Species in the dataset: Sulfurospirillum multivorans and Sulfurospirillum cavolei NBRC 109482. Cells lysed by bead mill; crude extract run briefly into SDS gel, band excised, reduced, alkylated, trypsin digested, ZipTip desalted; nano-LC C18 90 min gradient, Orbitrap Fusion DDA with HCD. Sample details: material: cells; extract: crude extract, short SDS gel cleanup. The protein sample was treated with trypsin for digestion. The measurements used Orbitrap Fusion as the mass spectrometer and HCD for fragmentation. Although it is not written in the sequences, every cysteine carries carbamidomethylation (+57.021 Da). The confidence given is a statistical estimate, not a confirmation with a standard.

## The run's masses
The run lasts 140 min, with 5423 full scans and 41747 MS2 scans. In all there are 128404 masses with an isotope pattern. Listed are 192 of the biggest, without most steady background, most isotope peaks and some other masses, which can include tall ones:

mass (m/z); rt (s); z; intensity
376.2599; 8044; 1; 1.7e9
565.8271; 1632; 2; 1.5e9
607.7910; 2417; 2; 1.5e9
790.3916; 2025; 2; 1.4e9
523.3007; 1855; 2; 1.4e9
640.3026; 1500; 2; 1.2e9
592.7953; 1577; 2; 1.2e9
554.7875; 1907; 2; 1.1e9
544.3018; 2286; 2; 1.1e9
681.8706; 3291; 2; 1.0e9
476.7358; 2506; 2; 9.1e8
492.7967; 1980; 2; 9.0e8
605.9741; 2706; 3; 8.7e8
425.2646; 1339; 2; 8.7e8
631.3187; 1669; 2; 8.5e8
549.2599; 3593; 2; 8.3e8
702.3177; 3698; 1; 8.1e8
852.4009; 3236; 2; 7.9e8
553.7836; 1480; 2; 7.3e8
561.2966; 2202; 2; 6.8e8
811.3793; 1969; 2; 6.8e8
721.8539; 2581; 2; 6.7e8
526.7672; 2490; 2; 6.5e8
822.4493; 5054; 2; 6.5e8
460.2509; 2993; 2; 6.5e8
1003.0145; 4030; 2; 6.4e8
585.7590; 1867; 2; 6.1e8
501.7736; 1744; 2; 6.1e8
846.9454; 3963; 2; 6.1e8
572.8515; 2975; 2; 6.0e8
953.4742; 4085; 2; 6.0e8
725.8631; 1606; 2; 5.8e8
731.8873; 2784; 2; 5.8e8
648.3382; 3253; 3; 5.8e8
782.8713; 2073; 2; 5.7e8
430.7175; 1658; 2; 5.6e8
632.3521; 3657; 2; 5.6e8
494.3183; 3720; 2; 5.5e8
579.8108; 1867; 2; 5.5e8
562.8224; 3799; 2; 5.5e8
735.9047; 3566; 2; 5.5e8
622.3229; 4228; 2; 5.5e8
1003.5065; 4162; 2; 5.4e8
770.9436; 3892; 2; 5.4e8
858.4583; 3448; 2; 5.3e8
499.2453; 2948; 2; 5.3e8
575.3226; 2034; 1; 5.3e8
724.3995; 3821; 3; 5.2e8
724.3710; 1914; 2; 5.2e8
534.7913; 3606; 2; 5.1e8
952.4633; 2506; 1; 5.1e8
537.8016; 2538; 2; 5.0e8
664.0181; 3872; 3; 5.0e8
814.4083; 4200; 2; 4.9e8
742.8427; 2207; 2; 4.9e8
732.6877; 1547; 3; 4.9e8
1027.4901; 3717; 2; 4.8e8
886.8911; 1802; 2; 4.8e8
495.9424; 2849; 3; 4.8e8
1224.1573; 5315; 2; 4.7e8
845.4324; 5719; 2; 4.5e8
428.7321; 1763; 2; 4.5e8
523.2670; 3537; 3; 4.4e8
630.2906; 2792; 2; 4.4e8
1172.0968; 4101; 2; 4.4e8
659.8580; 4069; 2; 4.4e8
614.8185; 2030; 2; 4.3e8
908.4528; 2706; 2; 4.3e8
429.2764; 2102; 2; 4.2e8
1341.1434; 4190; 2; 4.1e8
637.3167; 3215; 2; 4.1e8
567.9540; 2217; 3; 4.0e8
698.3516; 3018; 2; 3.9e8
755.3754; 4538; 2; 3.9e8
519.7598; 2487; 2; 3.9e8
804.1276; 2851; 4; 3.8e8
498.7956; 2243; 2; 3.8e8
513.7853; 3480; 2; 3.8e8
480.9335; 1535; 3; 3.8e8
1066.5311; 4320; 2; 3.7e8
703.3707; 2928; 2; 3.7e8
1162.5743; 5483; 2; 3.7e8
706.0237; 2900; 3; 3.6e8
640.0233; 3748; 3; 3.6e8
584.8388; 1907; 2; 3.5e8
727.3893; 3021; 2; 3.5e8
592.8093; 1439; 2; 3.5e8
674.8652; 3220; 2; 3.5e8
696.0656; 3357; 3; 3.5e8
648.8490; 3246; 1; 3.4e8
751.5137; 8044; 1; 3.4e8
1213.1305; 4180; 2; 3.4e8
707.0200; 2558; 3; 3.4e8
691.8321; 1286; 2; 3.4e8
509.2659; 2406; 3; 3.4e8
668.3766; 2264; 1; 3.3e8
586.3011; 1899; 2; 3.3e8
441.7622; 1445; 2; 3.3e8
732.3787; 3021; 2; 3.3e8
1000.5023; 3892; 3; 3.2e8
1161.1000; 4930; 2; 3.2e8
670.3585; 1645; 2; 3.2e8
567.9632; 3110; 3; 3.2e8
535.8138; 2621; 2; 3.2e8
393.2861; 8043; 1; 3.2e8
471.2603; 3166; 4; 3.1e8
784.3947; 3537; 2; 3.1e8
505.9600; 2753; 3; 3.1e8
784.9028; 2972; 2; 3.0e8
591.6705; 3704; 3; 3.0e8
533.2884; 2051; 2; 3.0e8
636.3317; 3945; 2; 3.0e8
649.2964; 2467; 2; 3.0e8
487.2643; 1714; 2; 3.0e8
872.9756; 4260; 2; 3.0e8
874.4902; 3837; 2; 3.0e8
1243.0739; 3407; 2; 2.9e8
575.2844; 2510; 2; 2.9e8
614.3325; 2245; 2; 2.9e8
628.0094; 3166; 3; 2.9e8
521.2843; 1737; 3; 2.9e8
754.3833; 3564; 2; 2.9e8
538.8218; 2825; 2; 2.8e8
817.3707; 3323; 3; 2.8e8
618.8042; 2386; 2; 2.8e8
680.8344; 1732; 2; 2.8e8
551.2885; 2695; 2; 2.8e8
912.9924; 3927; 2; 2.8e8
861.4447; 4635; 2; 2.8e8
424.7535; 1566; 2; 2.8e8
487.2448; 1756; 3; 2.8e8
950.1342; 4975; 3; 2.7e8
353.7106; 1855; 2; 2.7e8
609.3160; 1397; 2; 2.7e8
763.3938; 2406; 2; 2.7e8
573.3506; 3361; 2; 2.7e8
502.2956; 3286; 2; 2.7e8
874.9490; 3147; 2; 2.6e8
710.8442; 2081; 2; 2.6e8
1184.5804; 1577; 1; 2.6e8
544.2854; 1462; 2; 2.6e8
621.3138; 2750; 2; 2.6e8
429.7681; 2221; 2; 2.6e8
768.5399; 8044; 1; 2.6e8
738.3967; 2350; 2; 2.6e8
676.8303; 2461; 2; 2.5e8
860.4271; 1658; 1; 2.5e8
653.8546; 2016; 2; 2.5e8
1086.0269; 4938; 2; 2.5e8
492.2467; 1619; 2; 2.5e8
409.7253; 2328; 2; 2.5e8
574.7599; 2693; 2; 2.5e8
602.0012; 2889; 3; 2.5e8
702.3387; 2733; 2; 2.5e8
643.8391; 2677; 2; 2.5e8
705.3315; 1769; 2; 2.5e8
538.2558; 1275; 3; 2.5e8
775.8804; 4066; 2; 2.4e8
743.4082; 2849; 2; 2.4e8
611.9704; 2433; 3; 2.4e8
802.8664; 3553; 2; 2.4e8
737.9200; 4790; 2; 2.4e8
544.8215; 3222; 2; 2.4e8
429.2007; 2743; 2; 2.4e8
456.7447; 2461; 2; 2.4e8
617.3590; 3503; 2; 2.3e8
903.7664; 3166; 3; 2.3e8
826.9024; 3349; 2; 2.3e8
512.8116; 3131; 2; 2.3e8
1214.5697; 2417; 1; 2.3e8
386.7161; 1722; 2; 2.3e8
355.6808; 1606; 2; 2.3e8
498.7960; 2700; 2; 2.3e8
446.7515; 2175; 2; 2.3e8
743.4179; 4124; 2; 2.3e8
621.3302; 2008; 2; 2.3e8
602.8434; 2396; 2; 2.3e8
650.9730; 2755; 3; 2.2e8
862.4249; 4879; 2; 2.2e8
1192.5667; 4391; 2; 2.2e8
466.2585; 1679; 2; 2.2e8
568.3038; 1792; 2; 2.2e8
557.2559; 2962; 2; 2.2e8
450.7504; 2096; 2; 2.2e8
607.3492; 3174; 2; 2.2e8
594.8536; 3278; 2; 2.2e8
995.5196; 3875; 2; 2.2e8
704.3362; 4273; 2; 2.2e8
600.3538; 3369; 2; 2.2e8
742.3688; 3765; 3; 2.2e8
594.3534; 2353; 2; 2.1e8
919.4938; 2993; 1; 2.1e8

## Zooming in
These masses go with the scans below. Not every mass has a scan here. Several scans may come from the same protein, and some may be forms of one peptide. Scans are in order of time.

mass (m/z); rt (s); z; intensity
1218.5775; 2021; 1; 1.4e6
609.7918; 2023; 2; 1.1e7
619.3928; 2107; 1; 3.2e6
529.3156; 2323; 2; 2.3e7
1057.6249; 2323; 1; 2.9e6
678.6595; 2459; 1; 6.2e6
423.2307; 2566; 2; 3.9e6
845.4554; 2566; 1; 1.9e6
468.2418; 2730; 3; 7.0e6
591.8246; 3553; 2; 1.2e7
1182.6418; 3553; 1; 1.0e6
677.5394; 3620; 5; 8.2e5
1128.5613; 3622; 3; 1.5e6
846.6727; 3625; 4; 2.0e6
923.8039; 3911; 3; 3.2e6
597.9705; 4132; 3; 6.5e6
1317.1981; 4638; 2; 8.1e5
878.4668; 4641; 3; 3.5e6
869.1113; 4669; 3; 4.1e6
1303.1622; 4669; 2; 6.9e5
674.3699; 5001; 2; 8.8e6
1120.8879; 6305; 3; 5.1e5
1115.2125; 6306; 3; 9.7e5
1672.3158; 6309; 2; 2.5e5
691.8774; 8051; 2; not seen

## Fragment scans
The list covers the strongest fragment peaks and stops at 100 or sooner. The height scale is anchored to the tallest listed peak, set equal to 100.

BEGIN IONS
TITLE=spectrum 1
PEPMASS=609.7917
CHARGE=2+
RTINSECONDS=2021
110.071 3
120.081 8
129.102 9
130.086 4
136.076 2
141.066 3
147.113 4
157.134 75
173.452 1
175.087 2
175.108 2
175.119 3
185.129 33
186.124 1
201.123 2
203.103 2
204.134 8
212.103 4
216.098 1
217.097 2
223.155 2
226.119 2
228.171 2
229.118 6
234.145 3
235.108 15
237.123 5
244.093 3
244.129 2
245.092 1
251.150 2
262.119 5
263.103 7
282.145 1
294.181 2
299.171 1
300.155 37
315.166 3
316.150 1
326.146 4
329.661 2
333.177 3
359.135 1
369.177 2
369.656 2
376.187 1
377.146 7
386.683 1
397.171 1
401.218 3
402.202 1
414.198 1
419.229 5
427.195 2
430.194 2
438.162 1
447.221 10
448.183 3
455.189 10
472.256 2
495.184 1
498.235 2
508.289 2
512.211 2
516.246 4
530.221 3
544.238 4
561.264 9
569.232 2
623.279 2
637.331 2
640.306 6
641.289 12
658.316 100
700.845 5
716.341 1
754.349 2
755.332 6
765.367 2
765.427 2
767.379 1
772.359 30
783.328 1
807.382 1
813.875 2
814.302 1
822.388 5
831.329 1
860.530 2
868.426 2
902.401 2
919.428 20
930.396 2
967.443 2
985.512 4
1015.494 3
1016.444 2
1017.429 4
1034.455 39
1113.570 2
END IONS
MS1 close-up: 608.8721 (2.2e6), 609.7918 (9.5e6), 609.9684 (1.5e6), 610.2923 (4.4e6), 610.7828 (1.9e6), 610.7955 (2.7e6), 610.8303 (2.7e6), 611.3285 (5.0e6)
Candidate sequences: {"ALDFNPNNEGK": "confident"}
Protein: Bacteriophage Mx8 p63 C-terminal domain-containing protein (SMUL_1796, A0AA86ALX3)
Assigned peaks: 120.081 = imm F, 129.102 = y1-H2O+, 130.086 = y1-NH3+, 147.113 = y1+, 157.134 = a2+, 185.129 = b2+, 186.124 = y2-H2O+, 201.123 = internal LD-CO, 204.134 = y2+, 212.103 = internal NP, 216.098 = internal NE-CO, 229.118 = internal LD, 235.108 = internal DF-CO, 244.093 = internal NE, 262.119 = internal FN, 263.103 = internal DF, 282.145 = b3-H2O+, 300.155 = b3+, 315.166 = y3-H2O+, 316.150 = y3-NH3+, 326.146 = internal NPN, 329.661 = y6++, 333.177 = y3+, 376.187 = internal LDF, 377.146 = internal DFN, 386.683 = y7++, 419.229 = a4+, 430.194 = y4-NH3+, 447.221 = b4+, 455.189 = internal PNNE, 512.211 = internal PNNEG, 544.238 = b5-NH3+, 561.264 = b5+, 640.306 = b6-H2O+, 641.289 = b6-NH3+, 658.316 = b6+, 754.349 = b7-H2O+, 755.332 = b7-NH3+, 772.359 = b7+, 902.401 = y8-NH3+, 919.428 = y8+, 1016.444 = y9-H2O+, 1017.429 = y9-NH3+, 1034.455 = y9+
Apparently also in the isolation window: AINEGTEQGYKEGYLR/3 at m/z 609.97, with 175.119 = y1+, 299.171 = b3+, 508.289 = y4+, 637.331 = y5+, 765.427 = y6+, 985.512 = y8+, 1113.570 = y9+

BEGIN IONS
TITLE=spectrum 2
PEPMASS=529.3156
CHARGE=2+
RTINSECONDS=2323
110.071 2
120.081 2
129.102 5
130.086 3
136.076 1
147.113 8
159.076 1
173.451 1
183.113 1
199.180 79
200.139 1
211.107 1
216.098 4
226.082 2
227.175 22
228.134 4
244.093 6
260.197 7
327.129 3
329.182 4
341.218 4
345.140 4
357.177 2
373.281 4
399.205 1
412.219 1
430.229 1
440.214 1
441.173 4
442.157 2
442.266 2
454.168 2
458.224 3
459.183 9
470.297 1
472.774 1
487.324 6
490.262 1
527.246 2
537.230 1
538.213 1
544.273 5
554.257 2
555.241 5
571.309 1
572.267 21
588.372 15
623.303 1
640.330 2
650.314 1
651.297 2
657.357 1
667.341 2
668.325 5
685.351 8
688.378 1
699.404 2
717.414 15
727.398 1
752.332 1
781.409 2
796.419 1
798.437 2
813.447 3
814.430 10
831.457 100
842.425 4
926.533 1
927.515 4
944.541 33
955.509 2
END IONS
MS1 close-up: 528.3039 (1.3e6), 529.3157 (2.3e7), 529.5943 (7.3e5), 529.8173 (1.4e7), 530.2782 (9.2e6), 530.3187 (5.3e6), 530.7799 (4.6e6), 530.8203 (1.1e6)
Candidate sequences: {"ILNETNIIK": "confident"}
Protein: Bacteriophage Mx8 p63 C-terminal domain-containing protein (SMUL_1796, A0AA86ALX3)
Assigned peaks: 129.102 = y1-H2O+, 130.086 = y1-NH3+, 147.113 = y1+, 199.180 = a2+, 200.139 = internal LN-CO, 216.098 = internal TN, 226.082 = internal NE-H2O, 227.175 = b2+, 228.134 = internal LN, 244.093 = internal NE, 260.197 = y2+, 327.129 = internal NET-H2O, 329.182 = internal TNI, 341.218 = b3+, 345.140 = internal NET, 357.177 = internal LNE, 373.281 = y3+, 442.266 = internal TNII, 458.224 = internal LNET, 459.183 = internal NETN, 470.297 = y4-NH3+, 472.774 = y8++, 487.324 = y4+, 571.309 = b5+, 588.372 = y5+, 657.357 = a6+, 667.341 = b6-H2O+, 668.325 = b6-NH3+, 685.351 = b6+, 699.404 = y6-H2O+, 717.414 = y6+, 781.409 = b7-NH3+, 798.437 = b7+, 813.447 = y7-H2O+, 814.430 = y7-NH3+, 831.457 = y7+, 926.533 = y8-H2O+, 927.515 = y8-NH3+, 944.541 = y8+

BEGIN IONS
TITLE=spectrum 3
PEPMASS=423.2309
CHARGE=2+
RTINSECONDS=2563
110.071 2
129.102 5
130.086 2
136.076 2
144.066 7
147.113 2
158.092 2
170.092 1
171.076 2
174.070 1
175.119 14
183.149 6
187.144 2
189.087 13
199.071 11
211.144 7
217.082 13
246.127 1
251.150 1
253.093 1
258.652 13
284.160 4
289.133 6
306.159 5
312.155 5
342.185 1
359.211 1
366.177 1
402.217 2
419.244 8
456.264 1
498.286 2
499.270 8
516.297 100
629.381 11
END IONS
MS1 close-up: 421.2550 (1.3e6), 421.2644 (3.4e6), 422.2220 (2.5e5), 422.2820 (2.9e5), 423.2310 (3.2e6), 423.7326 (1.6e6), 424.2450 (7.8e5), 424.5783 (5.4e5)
Candidate sequences: {"DTIPLMR": "confident"}
Protein: Bacteriophage Mx8 p63 C-terminal domain-containing protein (SMUL_1796, A0AA86ALX3)
Assigned peaks: 158.092 = y1-NH3+, 175.119 = y1+, 183.149 = internal IP-CO, 189.087 = a2+, 199.071 = b2-H2O+, 211.144 = internal IP, 217.082 = b2+, 258.652 = y4++, 289.133 = y2-NH3+, 306.159 = y2+, 312.155 = b3-H2O+, 342.185 = internal PLM, 402.217 = y3-NH3+, 419.244 = y3+, 498.286 = y4-H2O+, 499.270 = y4-NH3+, 516.297 = y4+, 629.381 = y5+

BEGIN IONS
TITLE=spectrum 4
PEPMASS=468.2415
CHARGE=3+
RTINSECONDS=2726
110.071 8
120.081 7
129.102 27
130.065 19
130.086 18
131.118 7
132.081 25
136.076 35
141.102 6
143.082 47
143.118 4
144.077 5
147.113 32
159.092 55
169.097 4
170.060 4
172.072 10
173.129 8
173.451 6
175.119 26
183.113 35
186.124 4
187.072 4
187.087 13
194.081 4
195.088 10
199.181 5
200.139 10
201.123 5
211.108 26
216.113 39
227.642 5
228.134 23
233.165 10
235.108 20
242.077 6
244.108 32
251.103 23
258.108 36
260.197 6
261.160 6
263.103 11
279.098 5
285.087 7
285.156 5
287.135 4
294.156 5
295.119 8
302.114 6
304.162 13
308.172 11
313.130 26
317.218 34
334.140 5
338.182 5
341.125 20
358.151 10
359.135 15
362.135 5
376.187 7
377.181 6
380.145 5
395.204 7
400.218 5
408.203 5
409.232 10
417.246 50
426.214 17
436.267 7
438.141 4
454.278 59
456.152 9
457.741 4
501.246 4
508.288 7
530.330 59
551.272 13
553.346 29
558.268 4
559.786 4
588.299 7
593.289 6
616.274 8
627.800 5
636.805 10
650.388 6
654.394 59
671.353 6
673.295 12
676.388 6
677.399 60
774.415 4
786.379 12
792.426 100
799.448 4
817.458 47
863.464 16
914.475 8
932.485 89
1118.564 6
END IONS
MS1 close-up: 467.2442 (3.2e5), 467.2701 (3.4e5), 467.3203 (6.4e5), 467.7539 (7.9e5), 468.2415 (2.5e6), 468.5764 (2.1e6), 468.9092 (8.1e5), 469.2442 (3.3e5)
Candidate sequences: {"LNGWDYTVHGIK": "confident"}
Protein: Bacteriophage Mx8 p63 C-terminal domain-containing protein (SMUL_1796, A0AA86ALX3)
Assigned peaks: 110.071 = imm H, 129.102 = y1-H2O+, 130.086 = y1-NH3+, 136.076 = imm Y, 147.113 = y1+, 159.092 = imm W, 200.139 = a2+, 211.108 = b2-NH3+, 227.642 = y4++, 228.134 = b2+, 260.197 = y2+, 285.156 = b3+, 294.156 = internal VHG, 308.172 = internal HGI, 317.218 = y3+, 338.182 = internal TVH, 358.151 = internal NGW, 359.135 = internal GWD, 362.135 = internal DYT-H2O, 380.145 = internal DYT, 395.204 = internal TVHG, 409.232 = y7++, 436.267 = y4-H2O+, 454.278 = y4+, 457.741 = y8-H2O++, 501.246 = internal YTVH, 551.272 = y9-NH3++, 553.346 = y5+, 559.786 = y9++, 588.299 = y10++, 636.805 = y11-NH3++, 654.394 = y6+, 799.448 = y7-H2O+, 817.458 = y7+, 914.475 = y8-H2O+, 932.485 = y8+, 1118.564 = y9+
Apparently also in the isolation window: AADFLLER/2 at m/z 467.75, with 143.082 = b2+, 175.119 = y1+, 258.108 = b3+, 304.162 = y2+, 417.246 = y3+, 530.330 = y4+, 677.399 = y5+, 792.426 = y6+, 863.464 = y7+

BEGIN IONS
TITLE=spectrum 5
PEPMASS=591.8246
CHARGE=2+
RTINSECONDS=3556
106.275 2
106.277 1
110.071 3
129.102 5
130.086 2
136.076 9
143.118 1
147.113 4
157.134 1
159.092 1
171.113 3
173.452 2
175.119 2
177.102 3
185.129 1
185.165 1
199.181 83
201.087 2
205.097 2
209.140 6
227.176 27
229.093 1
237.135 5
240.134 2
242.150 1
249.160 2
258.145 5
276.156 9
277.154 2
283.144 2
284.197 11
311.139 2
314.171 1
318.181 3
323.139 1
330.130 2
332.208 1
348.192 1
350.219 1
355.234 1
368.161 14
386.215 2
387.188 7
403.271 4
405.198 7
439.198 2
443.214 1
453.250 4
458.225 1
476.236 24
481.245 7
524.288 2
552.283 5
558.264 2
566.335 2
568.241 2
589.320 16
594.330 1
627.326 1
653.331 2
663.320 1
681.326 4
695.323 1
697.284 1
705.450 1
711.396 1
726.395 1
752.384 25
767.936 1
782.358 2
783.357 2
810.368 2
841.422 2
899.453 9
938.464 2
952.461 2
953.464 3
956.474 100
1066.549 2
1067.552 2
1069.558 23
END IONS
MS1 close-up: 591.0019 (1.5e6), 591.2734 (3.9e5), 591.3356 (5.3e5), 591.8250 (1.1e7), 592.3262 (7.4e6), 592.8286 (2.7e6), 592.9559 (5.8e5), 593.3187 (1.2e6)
Candidate sequences: {"ILGFYIAEEK": "confident"}
Protein: Bacteriophage Mx8 p63 C-terminal domain-containing protein (SMUL_1796, A0AA86ALX3)
Assigned peaks: 129.102 = y1-H2O+, 130.086 = y1-NH3+, 136.076 = imm Y, 143.118 = internal LG-CO, 147.113 = y1+, 157.134 = internal IA-CO, 171.113 = internal LG, 177.102 = internal GF-CO, 185.129 = internal IA, 199.181 = a2+, 201.087 = internal AE, 205.097 = internal GF, 227.176 = b2+, 249.160 = internal YI-CO, 258.145 = y2-H2O+, 276.156 = y2+, 277.154 = internal YI, 283.144 = internal FY-CO, 284.197 = b3+, 311.139 = internal FY, 314.171 = internal IAE, 318.181 = internal LGF, 330.130 = internal AEE, 348.192 = internal YIA, 368.161 = internal GFY, 387.188 = y3-H2O+, 405.198 = y3+, 443.214 = internal IAEE, 458.225 = y4-H2O+, 476.236 = y4+, 481.245 = internal LGFY, 566.335 = a5+, 589.320 = y5+, 594.330 = b5+, 752.384 = y6+, 899.453 = y7+, 938.464 = y8-H2O+, 956.474 = y8+, 1069.558 = y9+

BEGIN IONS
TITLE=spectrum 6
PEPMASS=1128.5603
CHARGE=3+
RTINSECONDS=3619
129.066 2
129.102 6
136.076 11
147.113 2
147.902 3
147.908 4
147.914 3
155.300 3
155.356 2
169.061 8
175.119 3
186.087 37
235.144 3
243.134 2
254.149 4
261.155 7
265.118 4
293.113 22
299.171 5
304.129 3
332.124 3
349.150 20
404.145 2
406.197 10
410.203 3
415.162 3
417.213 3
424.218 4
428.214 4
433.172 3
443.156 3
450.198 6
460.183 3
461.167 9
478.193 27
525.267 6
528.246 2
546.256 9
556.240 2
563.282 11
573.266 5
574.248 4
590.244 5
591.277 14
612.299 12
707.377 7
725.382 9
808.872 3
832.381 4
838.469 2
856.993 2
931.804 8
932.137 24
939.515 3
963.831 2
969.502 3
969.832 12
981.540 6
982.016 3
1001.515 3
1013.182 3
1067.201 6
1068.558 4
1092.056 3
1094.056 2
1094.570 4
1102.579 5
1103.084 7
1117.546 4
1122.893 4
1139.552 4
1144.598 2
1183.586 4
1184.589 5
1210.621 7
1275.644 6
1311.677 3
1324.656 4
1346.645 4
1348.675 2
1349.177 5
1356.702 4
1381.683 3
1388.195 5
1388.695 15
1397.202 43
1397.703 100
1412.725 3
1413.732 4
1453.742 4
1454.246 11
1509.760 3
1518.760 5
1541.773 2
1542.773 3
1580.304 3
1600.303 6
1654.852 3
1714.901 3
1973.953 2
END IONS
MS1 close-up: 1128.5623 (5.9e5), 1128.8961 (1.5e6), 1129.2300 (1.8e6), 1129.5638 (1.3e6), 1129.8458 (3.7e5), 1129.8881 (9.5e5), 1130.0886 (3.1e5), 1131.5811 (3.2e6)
Candidate sequences: {"GQYELPFETDNKGHIIETKDETILSTYNK": "confident"}
Protein: Bacteriophage Mx8 p63 C-terminal domain-containing protein (SMUL_1796, A0AA86ALX3)
Assigned peaks: 129.102 = y1-H2O+, 136.076 = imm Y, 147.113 = y1+, 169.061 = b2-NH3+, 186.087 = b2+, 243.134 = internal EL, 261.155 = y2+, 265.118 = internal TY, 293.113 = internal YE, 332.124 = b3-NH3+, 349.150 = b3+, 406.197 = internal YEL, 424.218 = y3+, 450.198 = a4+, 460.183 = b4-H2O+, 461.167 = b4-NH3+, 478.193 = b4+, 525.267 = y4+, 563.282 = a5+, 573.266 = b5-H2O+, 574.248 = b5-NH3+, 590.244 = internal PFETD, 591.277 = b5+, 612.299 = y5+, 707.377 = y6-H2O+, 725.382 = y6+, 808.872 = b14++, 838.469 = y7+, 939.515 = y8+, 1068.558 = y9+, 1102.579 = y19++, 1103.084 = y19++ M+1, 1122.893 = parent-NH3+++, 1183.586 = y10+, 1184.589 = y10+ M+1, 1210.621 = y21++, 1311.677 = y11+, 1348.675 = y23++, 1349.177 = y23++ M+1, 1388.195 = y24-H2O++, 1388.695 = y24-NH3++, 1397.202 = y24++, 1397.703 = y24++ M+1, 1412.725 = y12+, 1413.732 = y12+ M+1, 1453.742 = y25++, 1454.246 = y25++ M+1, 1509.760 = y26-NH3++, 1541.773 = y13+, 1542.773 = y13+ M+1, 1654.852 = y14+

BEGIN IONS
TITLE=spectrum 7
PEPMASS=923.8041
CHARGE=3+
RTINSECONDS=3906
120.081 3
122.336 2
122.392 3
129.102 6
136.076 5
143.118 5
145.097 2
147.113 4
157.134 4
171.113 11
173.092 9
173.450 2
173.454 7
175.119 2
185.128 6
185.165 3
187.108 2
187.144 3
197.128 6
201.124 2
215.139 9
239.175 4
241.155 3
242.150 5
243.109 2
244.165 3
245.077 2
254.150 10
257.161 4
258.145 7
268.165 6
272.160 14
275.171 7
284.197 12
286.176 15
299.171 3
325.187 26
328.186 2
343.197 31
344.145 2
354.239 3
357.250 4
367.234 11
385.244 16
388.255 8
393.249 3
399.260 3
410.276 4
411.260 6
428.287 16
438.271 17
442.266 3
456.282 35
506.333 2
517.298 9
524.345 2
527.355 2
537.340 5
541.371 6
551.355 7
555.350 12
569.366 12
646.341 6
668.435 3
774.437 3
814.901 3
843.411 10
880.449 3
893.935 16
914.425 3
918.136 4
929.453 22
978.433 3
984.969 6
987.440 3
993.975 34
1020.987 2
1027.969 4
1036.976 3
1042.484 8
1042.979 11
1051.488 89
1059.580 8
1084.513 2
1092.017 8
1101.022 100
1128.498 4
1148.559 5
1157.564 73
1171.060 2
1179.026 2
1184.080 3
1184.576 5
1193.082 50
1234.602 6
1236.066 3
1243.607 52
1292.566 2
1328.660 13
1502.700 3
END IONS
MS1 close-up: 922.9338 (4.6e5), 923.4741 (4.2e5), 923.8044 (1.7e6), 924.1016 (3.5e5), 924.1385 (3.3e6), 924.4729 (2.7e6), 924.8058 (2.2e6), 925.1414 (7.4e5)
Candidate sequences: {"IGITALVDEATGYQYDREKEELQK": "confident"}
Protein: Bacteriophage Mx8 p63 C-terminal domain-containing protein (SMUL_1796, A0AA86ALX3)
Assigned peaks: 129.102 = y1-H2O+, 136.076 = imm Y, 143.118 = a2+, 145.097 = internal TA-CO, 147.113 = y1+, 157.134 = internal AL-CO, 171.113 = b2+, 173.092 = internal TA, 185.128 = internal AL, 187.144 = internal IT-CO, 197.128 = internal IT-H2O, 215.139 = internal IT, 242.150 = internal LQ, 245.077 = internal DE, 254.150 = internal GIT-H2O, 257.161 = y2-H2O+, 258.145 = y2-NH3+, 268.165 = internal ITA-H2O, 272.160 = internal GIT, 275.171 = y2+, 284.197 = b3+, 286.176 = internal ITA, 328.186 = internal LVD, 343.197 = internal GITA, 344.145 = internal VDE, 357.250 = a4+, 367.234 = b4-H2O+, 385.244 = b4+, 388.255 = y3+, 399.260 = internal ITAL, 428.287 = a5+, 438.271 = b5-H2O+, 456.282 = b5+, 517.298 = y4+, 541.371 = a6+, 551.355 = b6-H2O+, 569.366 = b6+, 646.341 = y5+, 668.435 = b7+, 774.437 = y6+, 814.901 = y12++, 843.411 = y13++, 893.935 = y14++, 918.136 = parent-NH3+++, 929.453 = y15++, 984.969 = y16-H2O++, 993.975 = y16++, 1042.484 = y17-H2O++, 1042.979 = y17-NH3++, 1051.488 = y17++, 1059.580 = y8+, 1092.017 = y18-H2O++, 1101.022 = y18++, 1148.559 = y19-H2O++, 1157.564 = y19++, 1184.080 = y20-H2O++, 1184.576 = y20-NH3++, 1193.082 = y20++, 1234.602 = y21-H2O++, 1243.607 = y21++, 1328.660 = y23++

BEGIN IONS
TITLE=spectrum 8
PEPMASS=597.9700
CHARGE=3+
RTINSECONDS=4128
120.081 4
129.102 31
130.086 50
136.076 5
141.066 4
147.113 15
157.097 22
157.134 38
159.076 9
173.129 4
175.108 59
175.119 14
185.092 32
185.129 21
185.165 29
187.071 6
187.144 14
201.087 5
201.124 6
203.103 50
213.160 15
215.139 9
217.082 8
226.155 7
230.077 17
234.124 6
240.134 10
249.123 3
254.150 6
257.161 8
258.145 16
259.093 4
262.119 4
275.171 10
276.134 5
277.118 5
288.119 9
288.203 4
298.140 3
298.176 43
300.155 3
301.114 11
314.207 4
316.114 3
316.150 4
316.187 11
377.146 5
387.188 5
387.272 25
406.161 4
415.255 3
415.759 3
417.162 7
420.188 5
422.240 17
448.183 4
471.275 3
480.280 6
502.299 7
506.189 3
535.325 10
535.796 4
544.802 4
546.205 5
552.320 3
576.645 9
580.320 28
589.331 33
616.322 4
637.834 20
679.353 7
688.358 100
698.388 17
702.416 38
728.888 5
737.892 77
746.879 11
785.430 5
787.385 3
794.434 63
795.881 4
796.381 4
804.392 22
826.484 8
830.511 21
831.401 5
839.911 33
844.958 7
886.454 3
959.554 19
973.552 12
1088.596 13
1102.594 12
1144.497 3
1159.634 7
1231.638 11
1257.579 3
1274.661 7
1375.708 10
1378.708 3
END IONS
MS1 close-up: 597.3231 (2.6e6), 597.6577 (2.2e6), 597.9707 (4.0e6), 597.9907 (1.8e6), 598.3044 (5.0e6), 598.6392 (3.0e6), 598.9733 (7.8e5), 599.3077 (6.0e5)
Candidate sequences: {"IADNFEEFKYLFQK": "confident"}
Protein: Bacteriophage Mx8 p63 C-terminal domain-containing protein (SMUL_1796, A0AA86ALX3)
Assigned peaks: 120.081 = imm F, 129.102 = y1-H2O+, 130.086 = y1-NH3+, 136.076 = imm Y, 147.113 = y1+, 157.134 = a2+, 185.129 = b2+, 257.161 = y2-H2O+, 258.145 = y2-NH3+, 275.171 = y2+, 300.155 = b3+, 301.114 = internal ADN, 377.146 = internal DNF, 406.161 = internal FEE, 422.240 = y3+, 448.183 = internal ADNF, 506.189 = internal DNFE, 535.325 = y4+, 552.320 = internal FKYL, 616.322 = y9++, 698.388 = y5+, 746.879 = y11++, 795.881 = y12-NH3++, 796.381 = y12-NH3++ M+1, 804.392 = y12++, 826.484 = y6+, 831.401 = y13-NH3++, 839.911 = y13++, 973.552 = y7+, 1102.594 = y8+, 1231.638 = y9+, 1257.579 = b10+, 1378.708 = y10+
Apparently also in the isolation window: TTLVTDAEEKLSDVLR/3 at m/z 597.32, with 175.119 = y1+, 203.103 = b2+, 288.203 = y2+, 316.187 = b3+, 387.272 = y3+, 415.255 = b4+, 502.299 = y4+, 589.331 = y5+, 702.416 = y6+, 830.511 = y7+, 959.554 = y8+, 1088.596 = y9+, 1159.634 = y10+, 1274.661 = y11+, 1375.708 = y12+

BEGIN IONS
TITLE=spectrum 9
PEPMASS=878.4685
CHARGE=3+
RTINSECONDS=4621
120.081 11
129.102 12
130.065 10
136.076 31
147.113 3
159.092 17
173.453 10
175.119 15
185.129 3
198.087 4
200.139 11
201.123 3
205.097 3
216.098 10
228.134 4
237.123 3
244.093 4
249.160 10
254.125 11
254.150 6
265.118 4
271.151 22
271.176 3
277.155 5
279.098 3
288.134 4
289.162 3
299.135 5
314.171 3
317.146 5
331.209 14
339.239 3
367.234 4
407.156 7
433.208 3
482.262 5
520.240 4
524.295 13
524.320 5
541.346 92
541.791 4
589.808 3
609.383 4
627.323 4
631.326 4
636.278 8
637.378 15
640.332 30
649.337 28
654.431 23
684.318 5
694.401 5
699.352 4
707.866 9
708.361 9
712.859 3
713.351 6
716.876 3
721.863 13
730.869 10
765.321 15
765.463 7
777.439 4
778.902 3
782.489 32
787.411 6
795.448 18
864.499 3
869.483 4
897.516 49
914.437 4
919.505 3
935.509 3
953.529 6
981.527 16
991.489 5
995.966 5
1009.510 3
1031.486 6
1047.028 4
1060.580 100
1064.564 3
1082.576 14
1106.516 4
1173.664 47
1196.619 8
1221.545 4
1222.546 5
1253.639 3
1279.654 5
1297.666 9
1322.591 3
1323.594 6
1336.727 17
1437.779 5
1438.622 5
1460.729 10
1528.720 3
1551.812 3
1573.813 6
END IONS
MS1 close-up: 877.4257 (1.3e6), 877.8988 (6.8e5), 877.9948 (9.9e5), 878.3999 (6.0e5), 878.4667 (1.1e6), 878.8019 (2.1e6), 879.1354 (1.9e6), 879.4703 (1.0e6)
Candidate sequences: {"NRPGVIGTWTNTYIYDQLPIGVR": "confident"}
Protein: Bacteriophage Mx8 p63 C-terminal domain-containing protein (SMUL_1796, A0AA86ALX3)
Assigned peaks: 136.076 = imm Y, 159.092 = imm W, 175.119 = y1+, 198.087 = internal TN-H2O, 216.098 = internal TN, 237.123 = internal TY-CO, 244.093 = internal DQ, 249.160 = internal YI-CO, 254.125 = b2-NH3+, 254.150 = internal PGV, 265.118 = internal TY, 271.151 = b2+, 271.176 = y5++, 277.155 = internal YI, 279.098 = internal YD, 288.134 = internal TW, 299.135 = internal TNT-H2O, 317.146 = internal TNT, 331.209 = y3+, 367.234 = internal PGVI, 407.156 = internal YDQ, 482.262 = b9-H2O++, 520.240 = internal IYDQ, 524.295 = b5+, 524.320 = y5-NH3+, 541.346 = y5+, 541.791 = b10++, 589.808 = b11-H2O++, 609.383 = a6+, 637.378 = b6+, 640.332 = b12-H2O++, 649.337 = b12++, 654.431 = y6+, 694.401 = b7+, 721.863 = b13-H2O++, 730.869 = b13++, 765.463 = y7-NH3+, 777.439 = b8-H2O+, 778.902 = b14-NH3++, 782.489 = y7+, 787.411 = b14++, 795.448 = b8+, 897.516 = y8+, 953.529 = a9+, 981.527 = b9+, 1047.028 = b18++, 1060.580 = y9+, 1064.564 = b10-H2O+, 1082.576 = b10+, 1173.664 = y10+, 1196.619 = b11+, 1279.654 = b12-H2O+, 1297.666 = b12+, 1336.727 = y11+, 1437.779 = y12+, 1460.729 = b13+, 1551.812 = y13+, 1573.813 = b14+

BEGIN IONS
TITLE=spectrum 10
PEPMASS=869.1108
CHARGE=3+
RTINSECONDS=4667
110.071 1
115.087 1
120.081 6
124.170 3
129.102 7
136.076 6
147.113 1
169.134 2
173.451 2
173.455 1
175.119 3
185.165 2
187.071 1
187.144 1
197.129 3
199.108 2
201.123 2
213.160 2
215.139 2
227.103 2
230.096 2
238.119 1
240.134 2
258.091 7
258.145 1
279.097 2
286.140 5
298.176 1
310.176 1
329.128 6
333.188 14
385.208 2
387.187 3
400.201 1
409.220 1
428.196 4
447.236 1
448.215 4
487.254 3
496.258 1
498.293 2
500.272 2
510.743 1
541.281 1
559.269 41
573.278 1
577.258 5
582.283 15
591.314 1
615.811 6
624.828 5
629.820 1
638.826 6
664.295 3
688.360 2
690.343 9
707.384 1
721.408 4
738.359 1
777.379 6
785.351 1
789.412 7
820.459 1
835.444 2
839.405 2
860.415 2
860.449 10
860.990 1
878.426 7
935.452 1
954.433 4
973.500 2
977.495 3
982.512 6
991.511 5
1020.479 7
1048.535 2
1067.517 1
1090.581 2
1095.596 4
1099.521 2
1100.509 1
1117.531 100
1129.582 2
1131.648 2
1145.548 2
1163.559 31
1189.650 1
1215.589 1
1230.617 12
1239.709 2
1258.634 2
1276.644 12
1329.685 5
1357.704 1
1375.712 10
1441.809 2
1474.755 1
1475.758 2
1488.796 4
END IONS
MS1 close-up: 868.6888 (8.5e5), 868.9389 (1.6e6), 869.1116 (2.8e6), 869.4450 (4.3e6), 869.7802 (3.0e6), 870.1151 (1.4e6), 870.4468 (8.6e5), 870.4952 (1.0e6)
Candidate sequences: {"ADYKGELTLGDIVIPCAVLEDGTR": "confident"}
Protein: Bacteriophage Mx8 p63 C-terminal domain-containing protein (SMUL_1796, A0AA86ALX3)
Assigned peaks: 136.076 = imm Y, 175.119 = y1+, 185.165 = internal IV-CO, 187.071 = b2+, 187.144 = internal LT-CO, 197.129 = internal LT-H2O, 213.160 = internal IV, 215.139 = internal LT, 230.096 = internal PC-CO, 258.091 = internal PC, 279.097 = internal DY, 286.140 = internal LGD, 329.128 = internal PCA, 333.188 = y3+, 385.208 = internal GDIV, 387.187 = internal TLGD, 428.196 = internal PCAV, 448.215 = y4+, 487.254 = b9-H2O++, 496.258 = b9++, 510.743 = y9++, 541.281 = internal PCAVL, 559.269 = y10++, 573.278 = b11-H2O++, 577.258 = y5+, 582.283 = b11++, 615.811 = y11++, 629.820 = b12-H2O++, 638.826 = b12++, 664.295 = b6+, 688.360 = b13++, 690.343 = y6+, 777.379 = b7+, 789.412 = y7+, 860.415 = b8-H2O+, 860.449 = y8+, 878.426 = b8+, 973.500 = b9-H2O+, 991.511 = b9+, 1020.479 = y9+, 1048.535 = b10+, 1099.521 = y10-H2O+, 1100.509 = y10-NH3+, 1117.531 = y10+, 1145.548 = b11-H2O+, 1163.559 = b11+, 1230.617 = y11+, 1258.634 = b12-H2O+, 1276.644 = b12+, 1329.685 = y12+, 1357.704 = b13-H2O+, 1375.712 = b13+, 1488.796 = b14+

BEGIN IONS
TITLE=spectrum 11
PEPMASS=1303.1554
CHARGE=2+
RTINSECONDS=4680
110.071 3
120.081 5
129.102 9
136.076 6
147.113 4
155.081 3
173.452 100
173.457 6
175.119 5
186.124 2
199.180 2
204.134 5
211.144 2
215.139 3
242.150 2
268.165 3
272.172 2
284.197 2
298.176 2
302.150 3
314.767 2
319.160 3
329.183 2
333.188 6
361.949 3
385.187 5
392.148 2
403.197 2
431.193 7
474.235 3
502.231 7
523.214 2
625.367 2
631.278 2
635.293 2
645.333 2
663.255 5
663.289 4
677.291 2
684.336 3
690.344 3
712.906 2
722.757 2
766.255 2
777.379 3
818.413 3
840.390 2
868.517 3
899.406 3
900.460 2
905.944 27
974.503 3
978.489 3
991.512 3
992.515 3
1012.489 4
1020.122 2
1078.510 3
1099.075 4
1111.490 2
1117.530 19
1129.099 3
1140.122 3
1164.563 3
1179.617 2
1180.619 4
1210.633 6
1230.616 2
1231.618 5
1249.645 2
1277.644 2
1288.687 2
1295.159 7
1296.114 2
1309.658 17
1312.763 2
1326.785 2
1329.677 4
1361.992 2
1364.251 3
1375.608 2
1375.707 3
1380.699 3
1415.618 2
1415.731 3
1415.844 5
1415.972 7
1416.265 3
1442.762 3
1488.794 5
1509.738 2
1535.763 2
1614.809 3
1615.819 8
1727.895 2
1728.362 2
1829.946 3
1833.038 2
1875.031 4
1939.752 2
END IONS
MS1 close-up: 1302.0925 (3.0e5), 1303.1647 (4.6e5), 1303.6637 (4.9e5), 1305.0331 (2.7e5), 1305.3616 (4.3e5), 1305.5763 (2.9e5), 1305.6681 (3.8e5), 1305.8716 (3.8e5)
Same neutral mass as scan 10, at another charge and at about the same time. The peaks in common include that scan's b13+, b14+, y1+, y3+, y6+, y10+, y11+ and y12+.
Candidate sequences: {"ADYKGELTLGDIVIPCAVLEDGTR": "fairly confident"}
Protein: Bacteriophage Mx8 p63 C-terminal domain-containing protein (SMUL_1796, A0AA86ALX3)
Assigned peaks: 136.076 = imm Y, 175.119 = y1+, 333.188 = y3+, 431.193 = y4-NH3+, 690.344 = y6+, 777.379 = b7+, 900.460 = b17-NH3++, 991.512 = b9+, 992.515 = b9+ M+1, 1117.530 = y10+, 1230.616 = y11+, 1329.677 = y12+, 1375.707 = b13+, 1442.762 = y13+, 1488.794 = b14+, 1614.809 = y15+, 1727.895 = y16+

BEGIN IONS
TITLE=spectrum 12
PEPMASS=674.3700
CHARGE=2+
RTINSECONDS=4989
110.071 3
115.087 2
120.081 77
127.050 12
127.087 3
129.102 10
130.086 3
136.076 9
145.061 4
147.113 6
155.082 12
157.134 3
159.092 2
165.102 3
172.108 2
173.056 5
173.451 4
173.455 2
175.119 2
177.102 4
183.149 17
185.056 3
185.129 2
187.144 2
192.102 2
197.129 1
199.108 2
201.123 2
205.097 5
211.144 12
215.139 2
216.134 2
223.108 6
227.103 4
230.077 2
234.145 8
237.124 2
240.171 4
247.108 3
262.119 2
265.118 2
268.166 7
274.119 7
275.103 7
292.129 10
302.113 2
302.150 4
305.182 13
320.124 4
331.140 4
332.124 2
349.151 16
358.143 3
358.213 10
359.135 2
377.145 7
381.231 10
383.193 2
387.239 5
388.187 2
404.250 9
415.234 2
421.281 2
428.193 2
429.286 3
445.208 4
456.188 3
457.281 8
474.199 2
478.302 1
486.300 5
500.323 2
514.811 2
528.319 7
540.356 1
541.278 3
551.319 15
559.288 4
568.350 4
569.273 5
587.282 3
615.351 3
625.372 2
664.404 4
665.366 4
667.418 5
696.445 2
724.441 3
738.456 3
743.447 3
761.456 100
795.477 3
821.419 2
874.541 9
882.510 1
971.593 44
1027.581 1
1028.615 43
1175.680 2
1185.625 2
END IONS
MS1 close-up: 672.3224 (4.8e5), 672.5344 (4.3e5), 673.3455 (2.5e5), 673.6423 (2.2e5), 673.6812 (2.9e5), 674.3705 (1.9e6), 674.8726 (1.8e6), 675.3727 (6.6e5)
Candidate sequences: {"N(+0.98)GFGPLPIFVASK": "confident"}
Protein: Bacteriophage Mx8 p63 C-terminal domain-containing protein (SMUL_1796, A0AA86ALX3)
Assigned peaks: 120.081 = imm F, 127.087 = internal GP-CO, 129.102 = y1-H2O+, 130.086 = y1-NH3+, 145.061 = a2+, 147.113 = y1+, 155.082 = internal GP, 173.056 = b2+, 177.102 = internal GF-CO, 183.149 = internal PL-CO, 205.097 = internal GF, 211.144 = internal PL, 216.134 = y2-H2O+, 234.145 = y2+, 262.119 = internal GFG, 268.166 = internal GPL, 292.129 = a3+, 302.113 = b3-H2O+, 302.150 = internal FGP, 305.182 = y3+, 320.124 = b3+, 349.151 = a4+, 358.213 = internal PIF, 359.135 = b4-H2O+, 377.145 = b4+, 381.231 = y7++, 404.250 = y4+, 415.234 = internal FGPL, 421.281 = internal PLPI, 456.188 = b5-H2O+, 457.281 = internal PIFV, 474.199 = b5+, 486.300 = y9++, 514.811 = y10++, 528.319 = internal PIFVA, 551.319 = y5+, 559.288 = a6+, 568.350 = internal PLPIF, 569.273 = b6-H2O+, 587.282 = b6+, 615.351 = internal PIFVAS, 664.404 = y6+, 665.366 = parent-H2O++, 667.418 = internal PLPIFV, 743.447 = y7-H2O+, 761.456 = y7+, 874.541 = y8+, 971.593 = y9+, 1028.615 = y10+, 1175.680 = y11+

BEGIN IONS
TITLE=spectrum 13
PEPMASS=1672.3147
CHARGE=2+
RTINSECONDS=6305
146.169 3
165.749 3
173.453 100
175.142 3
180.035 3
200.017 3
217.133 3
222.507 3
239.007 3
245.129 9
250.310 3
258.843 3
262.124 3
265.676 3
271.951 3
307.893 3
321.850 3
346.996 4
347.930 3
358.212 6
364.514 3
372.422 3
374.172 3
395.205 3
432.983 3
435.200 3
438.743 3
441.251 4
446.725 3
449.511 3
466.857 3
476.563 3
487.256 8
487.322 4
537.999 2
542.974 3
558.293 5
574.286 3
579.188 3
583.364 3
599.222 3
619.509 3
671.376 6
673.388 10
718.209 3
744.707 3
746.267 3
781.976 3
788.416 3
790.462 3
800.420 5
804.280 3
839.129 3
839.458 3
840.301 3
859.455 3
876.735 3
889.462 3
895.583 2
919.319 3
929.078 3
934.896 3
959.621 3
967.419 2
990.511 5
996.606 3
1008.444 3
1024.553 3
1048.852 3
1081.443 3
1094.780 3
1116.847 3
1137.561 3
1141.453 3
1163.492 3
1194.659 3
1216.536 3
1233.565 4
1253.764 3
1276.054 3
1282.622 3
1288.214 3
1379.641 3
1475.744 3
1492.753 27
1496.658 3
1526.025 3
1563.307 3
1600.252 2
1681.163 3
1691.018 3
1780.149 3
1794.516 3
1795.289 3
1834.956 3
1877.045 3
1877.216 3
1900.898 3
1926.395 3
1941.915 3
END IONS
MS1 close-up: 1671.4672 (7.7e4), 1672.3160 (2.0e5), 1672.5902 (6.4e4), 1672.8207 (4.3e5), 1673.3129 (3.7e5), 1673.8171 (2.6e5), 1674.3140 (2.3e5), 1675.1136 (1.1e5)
Candidate sequences: {"ALEPFIESTFDEMDLIPIEYTTDGENILK": "fairly confident"}
Protein: Bacteriophage Mx8 p63 C-terminal domain-containing protein (SMUL_1796, A0AA86ALX3)
Assigned peaks: 487.322 = y4+, 558.293 = b5+, 671.376 = b6+, 673.388 = y6+, 788.416 = y7+, 800.420 = b7+, 889.462 = y8+, 990.511 = y9+, 1282.622 = y11+, 1379.641 = b12+, 1492.753 = y13+

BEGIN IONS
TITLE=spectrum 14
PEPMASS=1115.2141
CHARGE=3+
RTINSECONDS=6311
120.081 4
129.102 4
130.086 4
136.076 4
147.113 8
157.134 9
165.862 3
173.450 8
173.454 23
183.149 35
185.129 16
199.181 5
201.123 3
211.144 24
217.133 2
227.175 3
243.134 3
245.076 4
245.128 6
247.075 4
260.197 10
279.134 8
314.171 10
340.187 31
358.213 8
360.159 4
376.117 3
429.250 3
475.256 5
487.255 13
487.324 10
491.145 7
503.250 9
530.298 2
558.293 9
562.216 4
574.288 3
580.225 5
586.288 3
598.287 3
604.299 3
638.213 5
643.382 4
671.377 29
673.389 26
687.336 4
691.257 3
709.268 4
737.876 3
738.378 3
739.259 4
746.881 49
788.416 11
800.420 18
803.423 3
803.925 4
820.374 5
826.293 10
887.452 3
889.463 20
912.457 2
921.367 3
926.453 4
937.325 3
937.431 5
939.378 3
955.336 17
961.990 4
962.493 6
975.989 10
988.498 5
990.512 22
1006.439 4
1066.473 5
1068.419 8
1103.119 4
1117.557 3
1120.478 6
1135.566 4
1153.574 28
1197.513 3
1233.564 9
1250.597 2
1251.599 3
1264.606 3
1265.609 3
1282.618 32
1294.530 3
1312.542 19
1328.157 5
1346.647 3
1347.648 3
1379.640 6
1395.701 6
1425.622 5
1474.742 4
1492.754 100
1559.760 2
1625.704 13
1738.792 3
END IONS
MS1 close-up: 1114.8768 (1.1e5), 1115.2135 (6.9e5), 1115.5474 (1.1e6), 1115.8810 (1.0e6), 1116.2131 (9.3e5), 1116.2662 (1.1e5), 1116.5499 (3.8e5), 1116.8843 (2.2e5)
The same neutral mass as scan 13, in a different charge state and at about the same time. Recurring here: scan 13's b12+, y4+, y6+, y7+, y8+, y9+, y11+ and y13+.
Candidate sequences: {"ALEPFIESTFDEMDLIPIEYTTDGENILK": "confident"}
Protein: Bacteriophage Mx8 p63 C-terminal domain-containing protein (SMUL_1796, A0AA86ALX3)
Assigned peaks: 120.081 = imm F, 129.102 = y1-H2O+, 130.086 = y1-NH3+, 136.076 = imm Y, 147.113 = y1+, 157.134 = a2+, 183.149 = internal IP-CO, 185.129 = b2+, 199.181 = internal LI-CO, 211.144 = internal IP, 217.133 = internal PF-CO, 227.175 = internal LI, 243.134 = internal LE, 245.076 = internal DE, 245.128 = internal PF, 247.075 = internal MD, 260.197 = y2+, 314.171 = b3+, 340.187 = internal LEP, 358.213 = internal PFI, 360.159 = internal MDL, 376.117 = internal DEM, 487.255 = internal LEPF, 487.324 = y4+, 491.145 = internal DEMD, 503.250 = internal PIEY, 530.298 = a5+, 558.293 = b5+, 574.288 = internal PFIES, 604.299 = internal PIEYT, 643.382 = a6+, 671.377 = b6+, 673.389 = y6+, 737.876 = y13-H2O++, 738.378 = y13-H2O++ M+1, 746.881 = y13++, 788.416 = y7+, 800.420 = b7+, 803.423 = y14++, 803.925 = y14++ M+1, 887.452 = b8+, 889.463 = y8+, 988.498 = b9+, 990.512 = y9+, 1117.557 = b10-H2O+, 1135.566 = b10+, 1153.574 = y10+, 1250.597 = b11+, 1251.599 = b11+ M+1, 1264.606 = y11-H2O+, 1265.609 = y11-H2O+ M+1, 1282.618 = y11+, 1379.640 = b12+, 1395.701 = y12+, 1474.742 = y13-H2O+, 1492.754 = y13+, 1625.704 = b14+, 1738.792 = b15+

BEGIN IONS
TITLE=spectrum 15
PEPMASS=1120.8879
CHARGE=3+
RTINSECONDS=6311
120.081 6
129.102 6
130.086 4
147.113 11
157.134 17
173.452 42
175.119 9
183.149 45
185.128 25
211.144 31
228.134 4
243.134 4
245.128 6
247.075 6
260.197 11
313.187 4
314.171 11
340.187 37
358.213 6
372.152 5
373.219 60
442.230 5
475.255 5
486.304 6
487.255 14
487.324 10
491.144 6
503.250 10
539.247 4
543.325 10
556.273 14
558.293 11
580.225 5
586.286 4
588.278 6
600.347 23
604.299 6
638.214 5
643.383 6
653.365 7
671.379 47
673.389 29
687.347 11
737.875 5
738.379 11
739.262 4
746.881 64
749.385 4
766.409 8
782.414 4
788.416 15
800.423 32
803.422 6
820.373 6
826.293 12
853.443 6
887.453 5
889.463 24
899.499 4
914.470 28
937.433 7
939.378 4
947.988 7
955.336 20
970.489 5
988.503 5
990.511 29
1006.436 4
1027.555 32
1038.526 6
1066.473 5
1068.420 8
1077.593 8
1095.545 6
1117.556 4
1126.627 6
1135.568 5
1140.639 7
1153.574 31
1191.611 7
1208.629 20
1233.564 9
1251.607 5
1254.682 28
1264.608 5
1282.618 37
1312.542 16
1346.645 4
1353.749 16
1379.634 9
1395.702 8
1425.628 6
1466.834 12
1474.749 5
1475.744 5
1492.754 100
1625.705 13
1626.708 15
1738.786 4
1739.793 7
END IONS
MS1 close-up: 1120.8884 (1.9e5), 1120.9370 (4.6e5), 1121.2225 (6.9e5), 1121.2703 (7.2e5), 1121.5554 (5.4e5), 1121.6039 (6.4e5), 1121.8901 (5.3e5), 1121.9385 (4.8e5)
Candidate sequences: {"ALEPFIESTFDEM(+15.99)DLIPIEYTTDGENILK with an M+1 precursor": "fairly confident"}
Protein: Bacteriophage Mx8 p63 C-terminal domain-containing protein (SMUL_1796, A0AA86ALX3)
Assigned peaks: 120.081 = imm F, 129.102 = y1-H2O+, 130.086 = y1-NH3+, 147.113 = y1+, 157.134 = a2+, 183.149 = internal IP-CO, 185.128 = b2+, 211.144 = internal IP, 228.134 = internal NI, 243.134 = internal LE, 245.128 = internal PF, 260.197 = y2+, 314.171 = b3+, 340.187 = internal LEP, 358.213 = internal PFI, 487.255 = internal LEPF, 487.324 = y4+, 503.250 = internal PIEY, 558.293 = b5+, 604.299 = internal PIEYT, 643.383 = a6+, 653.365 = b6-H2O+, 671.379 = b6+, 673.389 = y6+, 737.875 = y13-H2O++, 738.379 = y13-H2O++ M+1, 746.881 = y13++, 782.414 = b7-H2O+, 788.416 = y7+, 800.423 = b7+, 803.422 = y14++, 887.453 = b8+, 889.463 = y8+, 970.489 = b9-H2O+, 988.503 = b9+, 990.511 = y9+, 1117.556 = b10-H2O+, 1135.568 = b10+, 1153.574 = y10+, 1264.608 = y11-H2O+, 1282.618 = y11+, 1379.634 = b12+, 1395.702 = y12+, 1474.749 = y13-H2O+, 1475.744 = y13-H2O+ M+1, 1492.754 = y13+

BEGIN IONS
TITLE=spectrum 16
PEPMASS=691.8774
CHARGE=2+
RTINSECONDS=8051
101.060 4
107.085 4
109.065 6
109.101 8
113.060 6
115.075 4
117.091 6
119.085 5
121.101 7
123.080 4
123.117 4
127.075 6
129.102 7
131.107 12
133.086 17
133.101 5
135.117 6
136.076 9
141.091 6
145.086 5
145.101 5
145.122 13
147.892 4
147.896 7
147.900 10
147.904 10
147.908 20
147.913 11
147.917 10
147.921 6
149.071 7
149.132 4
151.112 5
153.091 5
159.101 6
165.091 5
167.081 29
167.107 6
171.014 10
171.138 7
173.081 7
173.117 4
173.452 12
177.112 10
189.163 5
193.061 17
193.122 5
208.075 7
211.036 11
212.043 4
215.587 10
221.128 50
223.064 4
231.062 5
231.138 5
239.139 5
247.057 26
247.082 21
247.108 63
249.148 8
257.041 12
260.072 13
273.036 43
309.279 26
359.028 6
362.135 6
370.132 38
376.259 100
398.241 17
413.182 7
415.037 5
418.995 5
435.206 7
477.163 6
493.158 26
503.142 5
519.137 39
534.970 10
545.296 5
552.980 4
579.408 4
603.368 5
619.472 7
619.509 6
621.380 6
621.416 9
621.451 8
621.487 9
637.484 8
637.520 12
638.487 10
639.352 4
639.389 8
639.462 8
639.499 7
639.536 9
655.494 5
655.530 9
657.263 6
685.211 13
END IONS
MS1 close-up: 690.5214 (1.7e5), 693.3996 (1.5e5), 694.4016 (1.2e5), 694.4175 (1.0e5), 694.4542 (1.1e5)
Candidate sequences: unassigned

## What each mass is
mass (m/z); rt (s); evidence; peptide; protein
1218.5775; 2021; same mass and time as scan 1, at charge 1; ALDFNPNNEGK; Bacteriophage Mx8 p63 C-terminal domain-containing protein (A0AA86ALX3)
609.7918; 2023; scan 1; ALDFNPNNEGK; Bacteriophage Mx8 p63 C-terminal domain-containing protein (A0AA86ALX3)
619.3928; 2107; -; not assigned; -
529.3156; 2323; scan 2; ILNETNIIK; Bacteriophage Mx8 p63 C-terminal domain-containing protein (A0AA86ALX3)
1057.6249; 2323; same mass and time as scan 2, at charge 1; ILNETNIIK; Bacteriophage Mx8 p63 C-terminal domain-containing protein (A0AA86ALX3)
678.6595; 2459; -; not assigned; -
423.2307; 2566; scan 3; DTIPLMR; Bacteriophage Mx8 p63 C-terminal domain-containing protein (A0AA86ALX3)
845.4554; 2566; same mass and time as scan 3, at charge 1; DTIPLMR; Bacteriophage Mx8 p63 C-terminal domain-containing protein (A0AA86ALX3)
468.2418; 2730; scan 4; LNGWDYTVHGIK; Bacteriophage Mx8 p63 C-terminal domain-containing protein (A0AA86ALX3)
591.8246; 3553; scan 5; ILGFYIAEEK; Bacteriophage Mx8 p63 C-terminal domain-containing protein (A0AA86ALX3)
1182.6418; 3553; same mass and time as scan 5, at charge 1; ILGFYIAEEK; Bacteriophage Mx8 p63 C-terminal domain-containing protein (A0AA86ALX3)
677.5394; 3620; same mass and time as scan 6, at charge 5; GQYELPFETDNKGHIIETKDETILSTYNK; Bacteriophage Mx8 p63 C-terminal domain-containing protein (A0AA86ALX3)
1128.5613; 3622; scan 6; GQYELPFETDNKGHIIETKDETILSTYNK; Bacteriophage Mx8 p63 C-terminal domain-containing protein (A0AA86ALX3)
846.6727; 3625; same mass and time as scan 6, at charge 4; GQYELPFETDNKGHIIETKDETILSTYNK; Bacteriophage Mx8 p63 C-terminal domain-containing protein (A0AA86ALX3)
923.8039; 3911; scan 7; IGITALVDEATGYQYDREKEELQK; Bacteriophage Mx8 p63 C-terminal domain-containing protein (A0AA86ALX3)
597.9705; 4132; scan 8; IADNFEEFKYLFQK; Bacteriophage Mx8 p63 C-terminal domain-containing protein (A0AA86ALX3)
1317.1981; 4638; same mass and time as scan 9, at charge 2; NRPGVIGTWTNTYIYDQLPIGVR; Bacteriophage Mx8 p63 C-terminal domain-containing protein (A0AA86ALX3)
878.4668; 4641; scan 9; NRPGVIGTWTNTYIYDQLPIGVR; Bacteriophage Mx8 p63 C-terminal domain-containing protein (A0AA86ALX3)
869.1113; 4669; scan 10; ADYKGELTLGDIVIPCAVLEDGTR; Bacteriophage Mx8 p63 C-terminal domain-containing protein (A0AA86ALX3)
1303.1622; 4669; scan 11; ADYKGELTLGDIVIPCAVLEDGTR; Bacteriophage Mx8 p63 C-terminal domain-containing protein (A0AA86ALX3)
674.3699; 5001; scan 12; N(+0.98)GFGPLPIFVASK; Bacteriophage Mx8 p63 C-terminal domain-containing protein (A0AA86ALX3)
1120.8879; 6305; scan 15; ALEPFIESTFDEM(+15.99)DLIPIEYTTDGENILK with an M+1 precursor; Bacteriophage Mx8 p63 C-terminal domain-containing protein (A0AA86ALX3)
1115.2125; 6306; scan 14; ALEPFIESTFDEMDLIPIEYTTDGENILK; Bacteriophage Mx8 p63 C-terminal domain-containing protein (A0AA86ALX3)
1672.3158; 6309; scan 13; ALEPFIESTFDEMDLIPIEYTTDGENILK; Bacteriophage Mx8 p63 C-terminal domain-containing protein (A0AA86ALX3)
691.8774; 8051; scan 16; not assigned; -

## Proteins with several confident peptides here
- Scans 1, 2, 3, 4, 5, 6, 7, 8, 9, 10, 11, 12, 13, 14 and 15: 12 peptides of Bacteriophage Mx8 p63 C-terminal domain-containing protein (SMUL_1796, A0AA86ALX3). These scans cover residues 7-39, 59-100, 144-177, 195-229, 266-286, 293-321 and 326-336 of its 351 residues.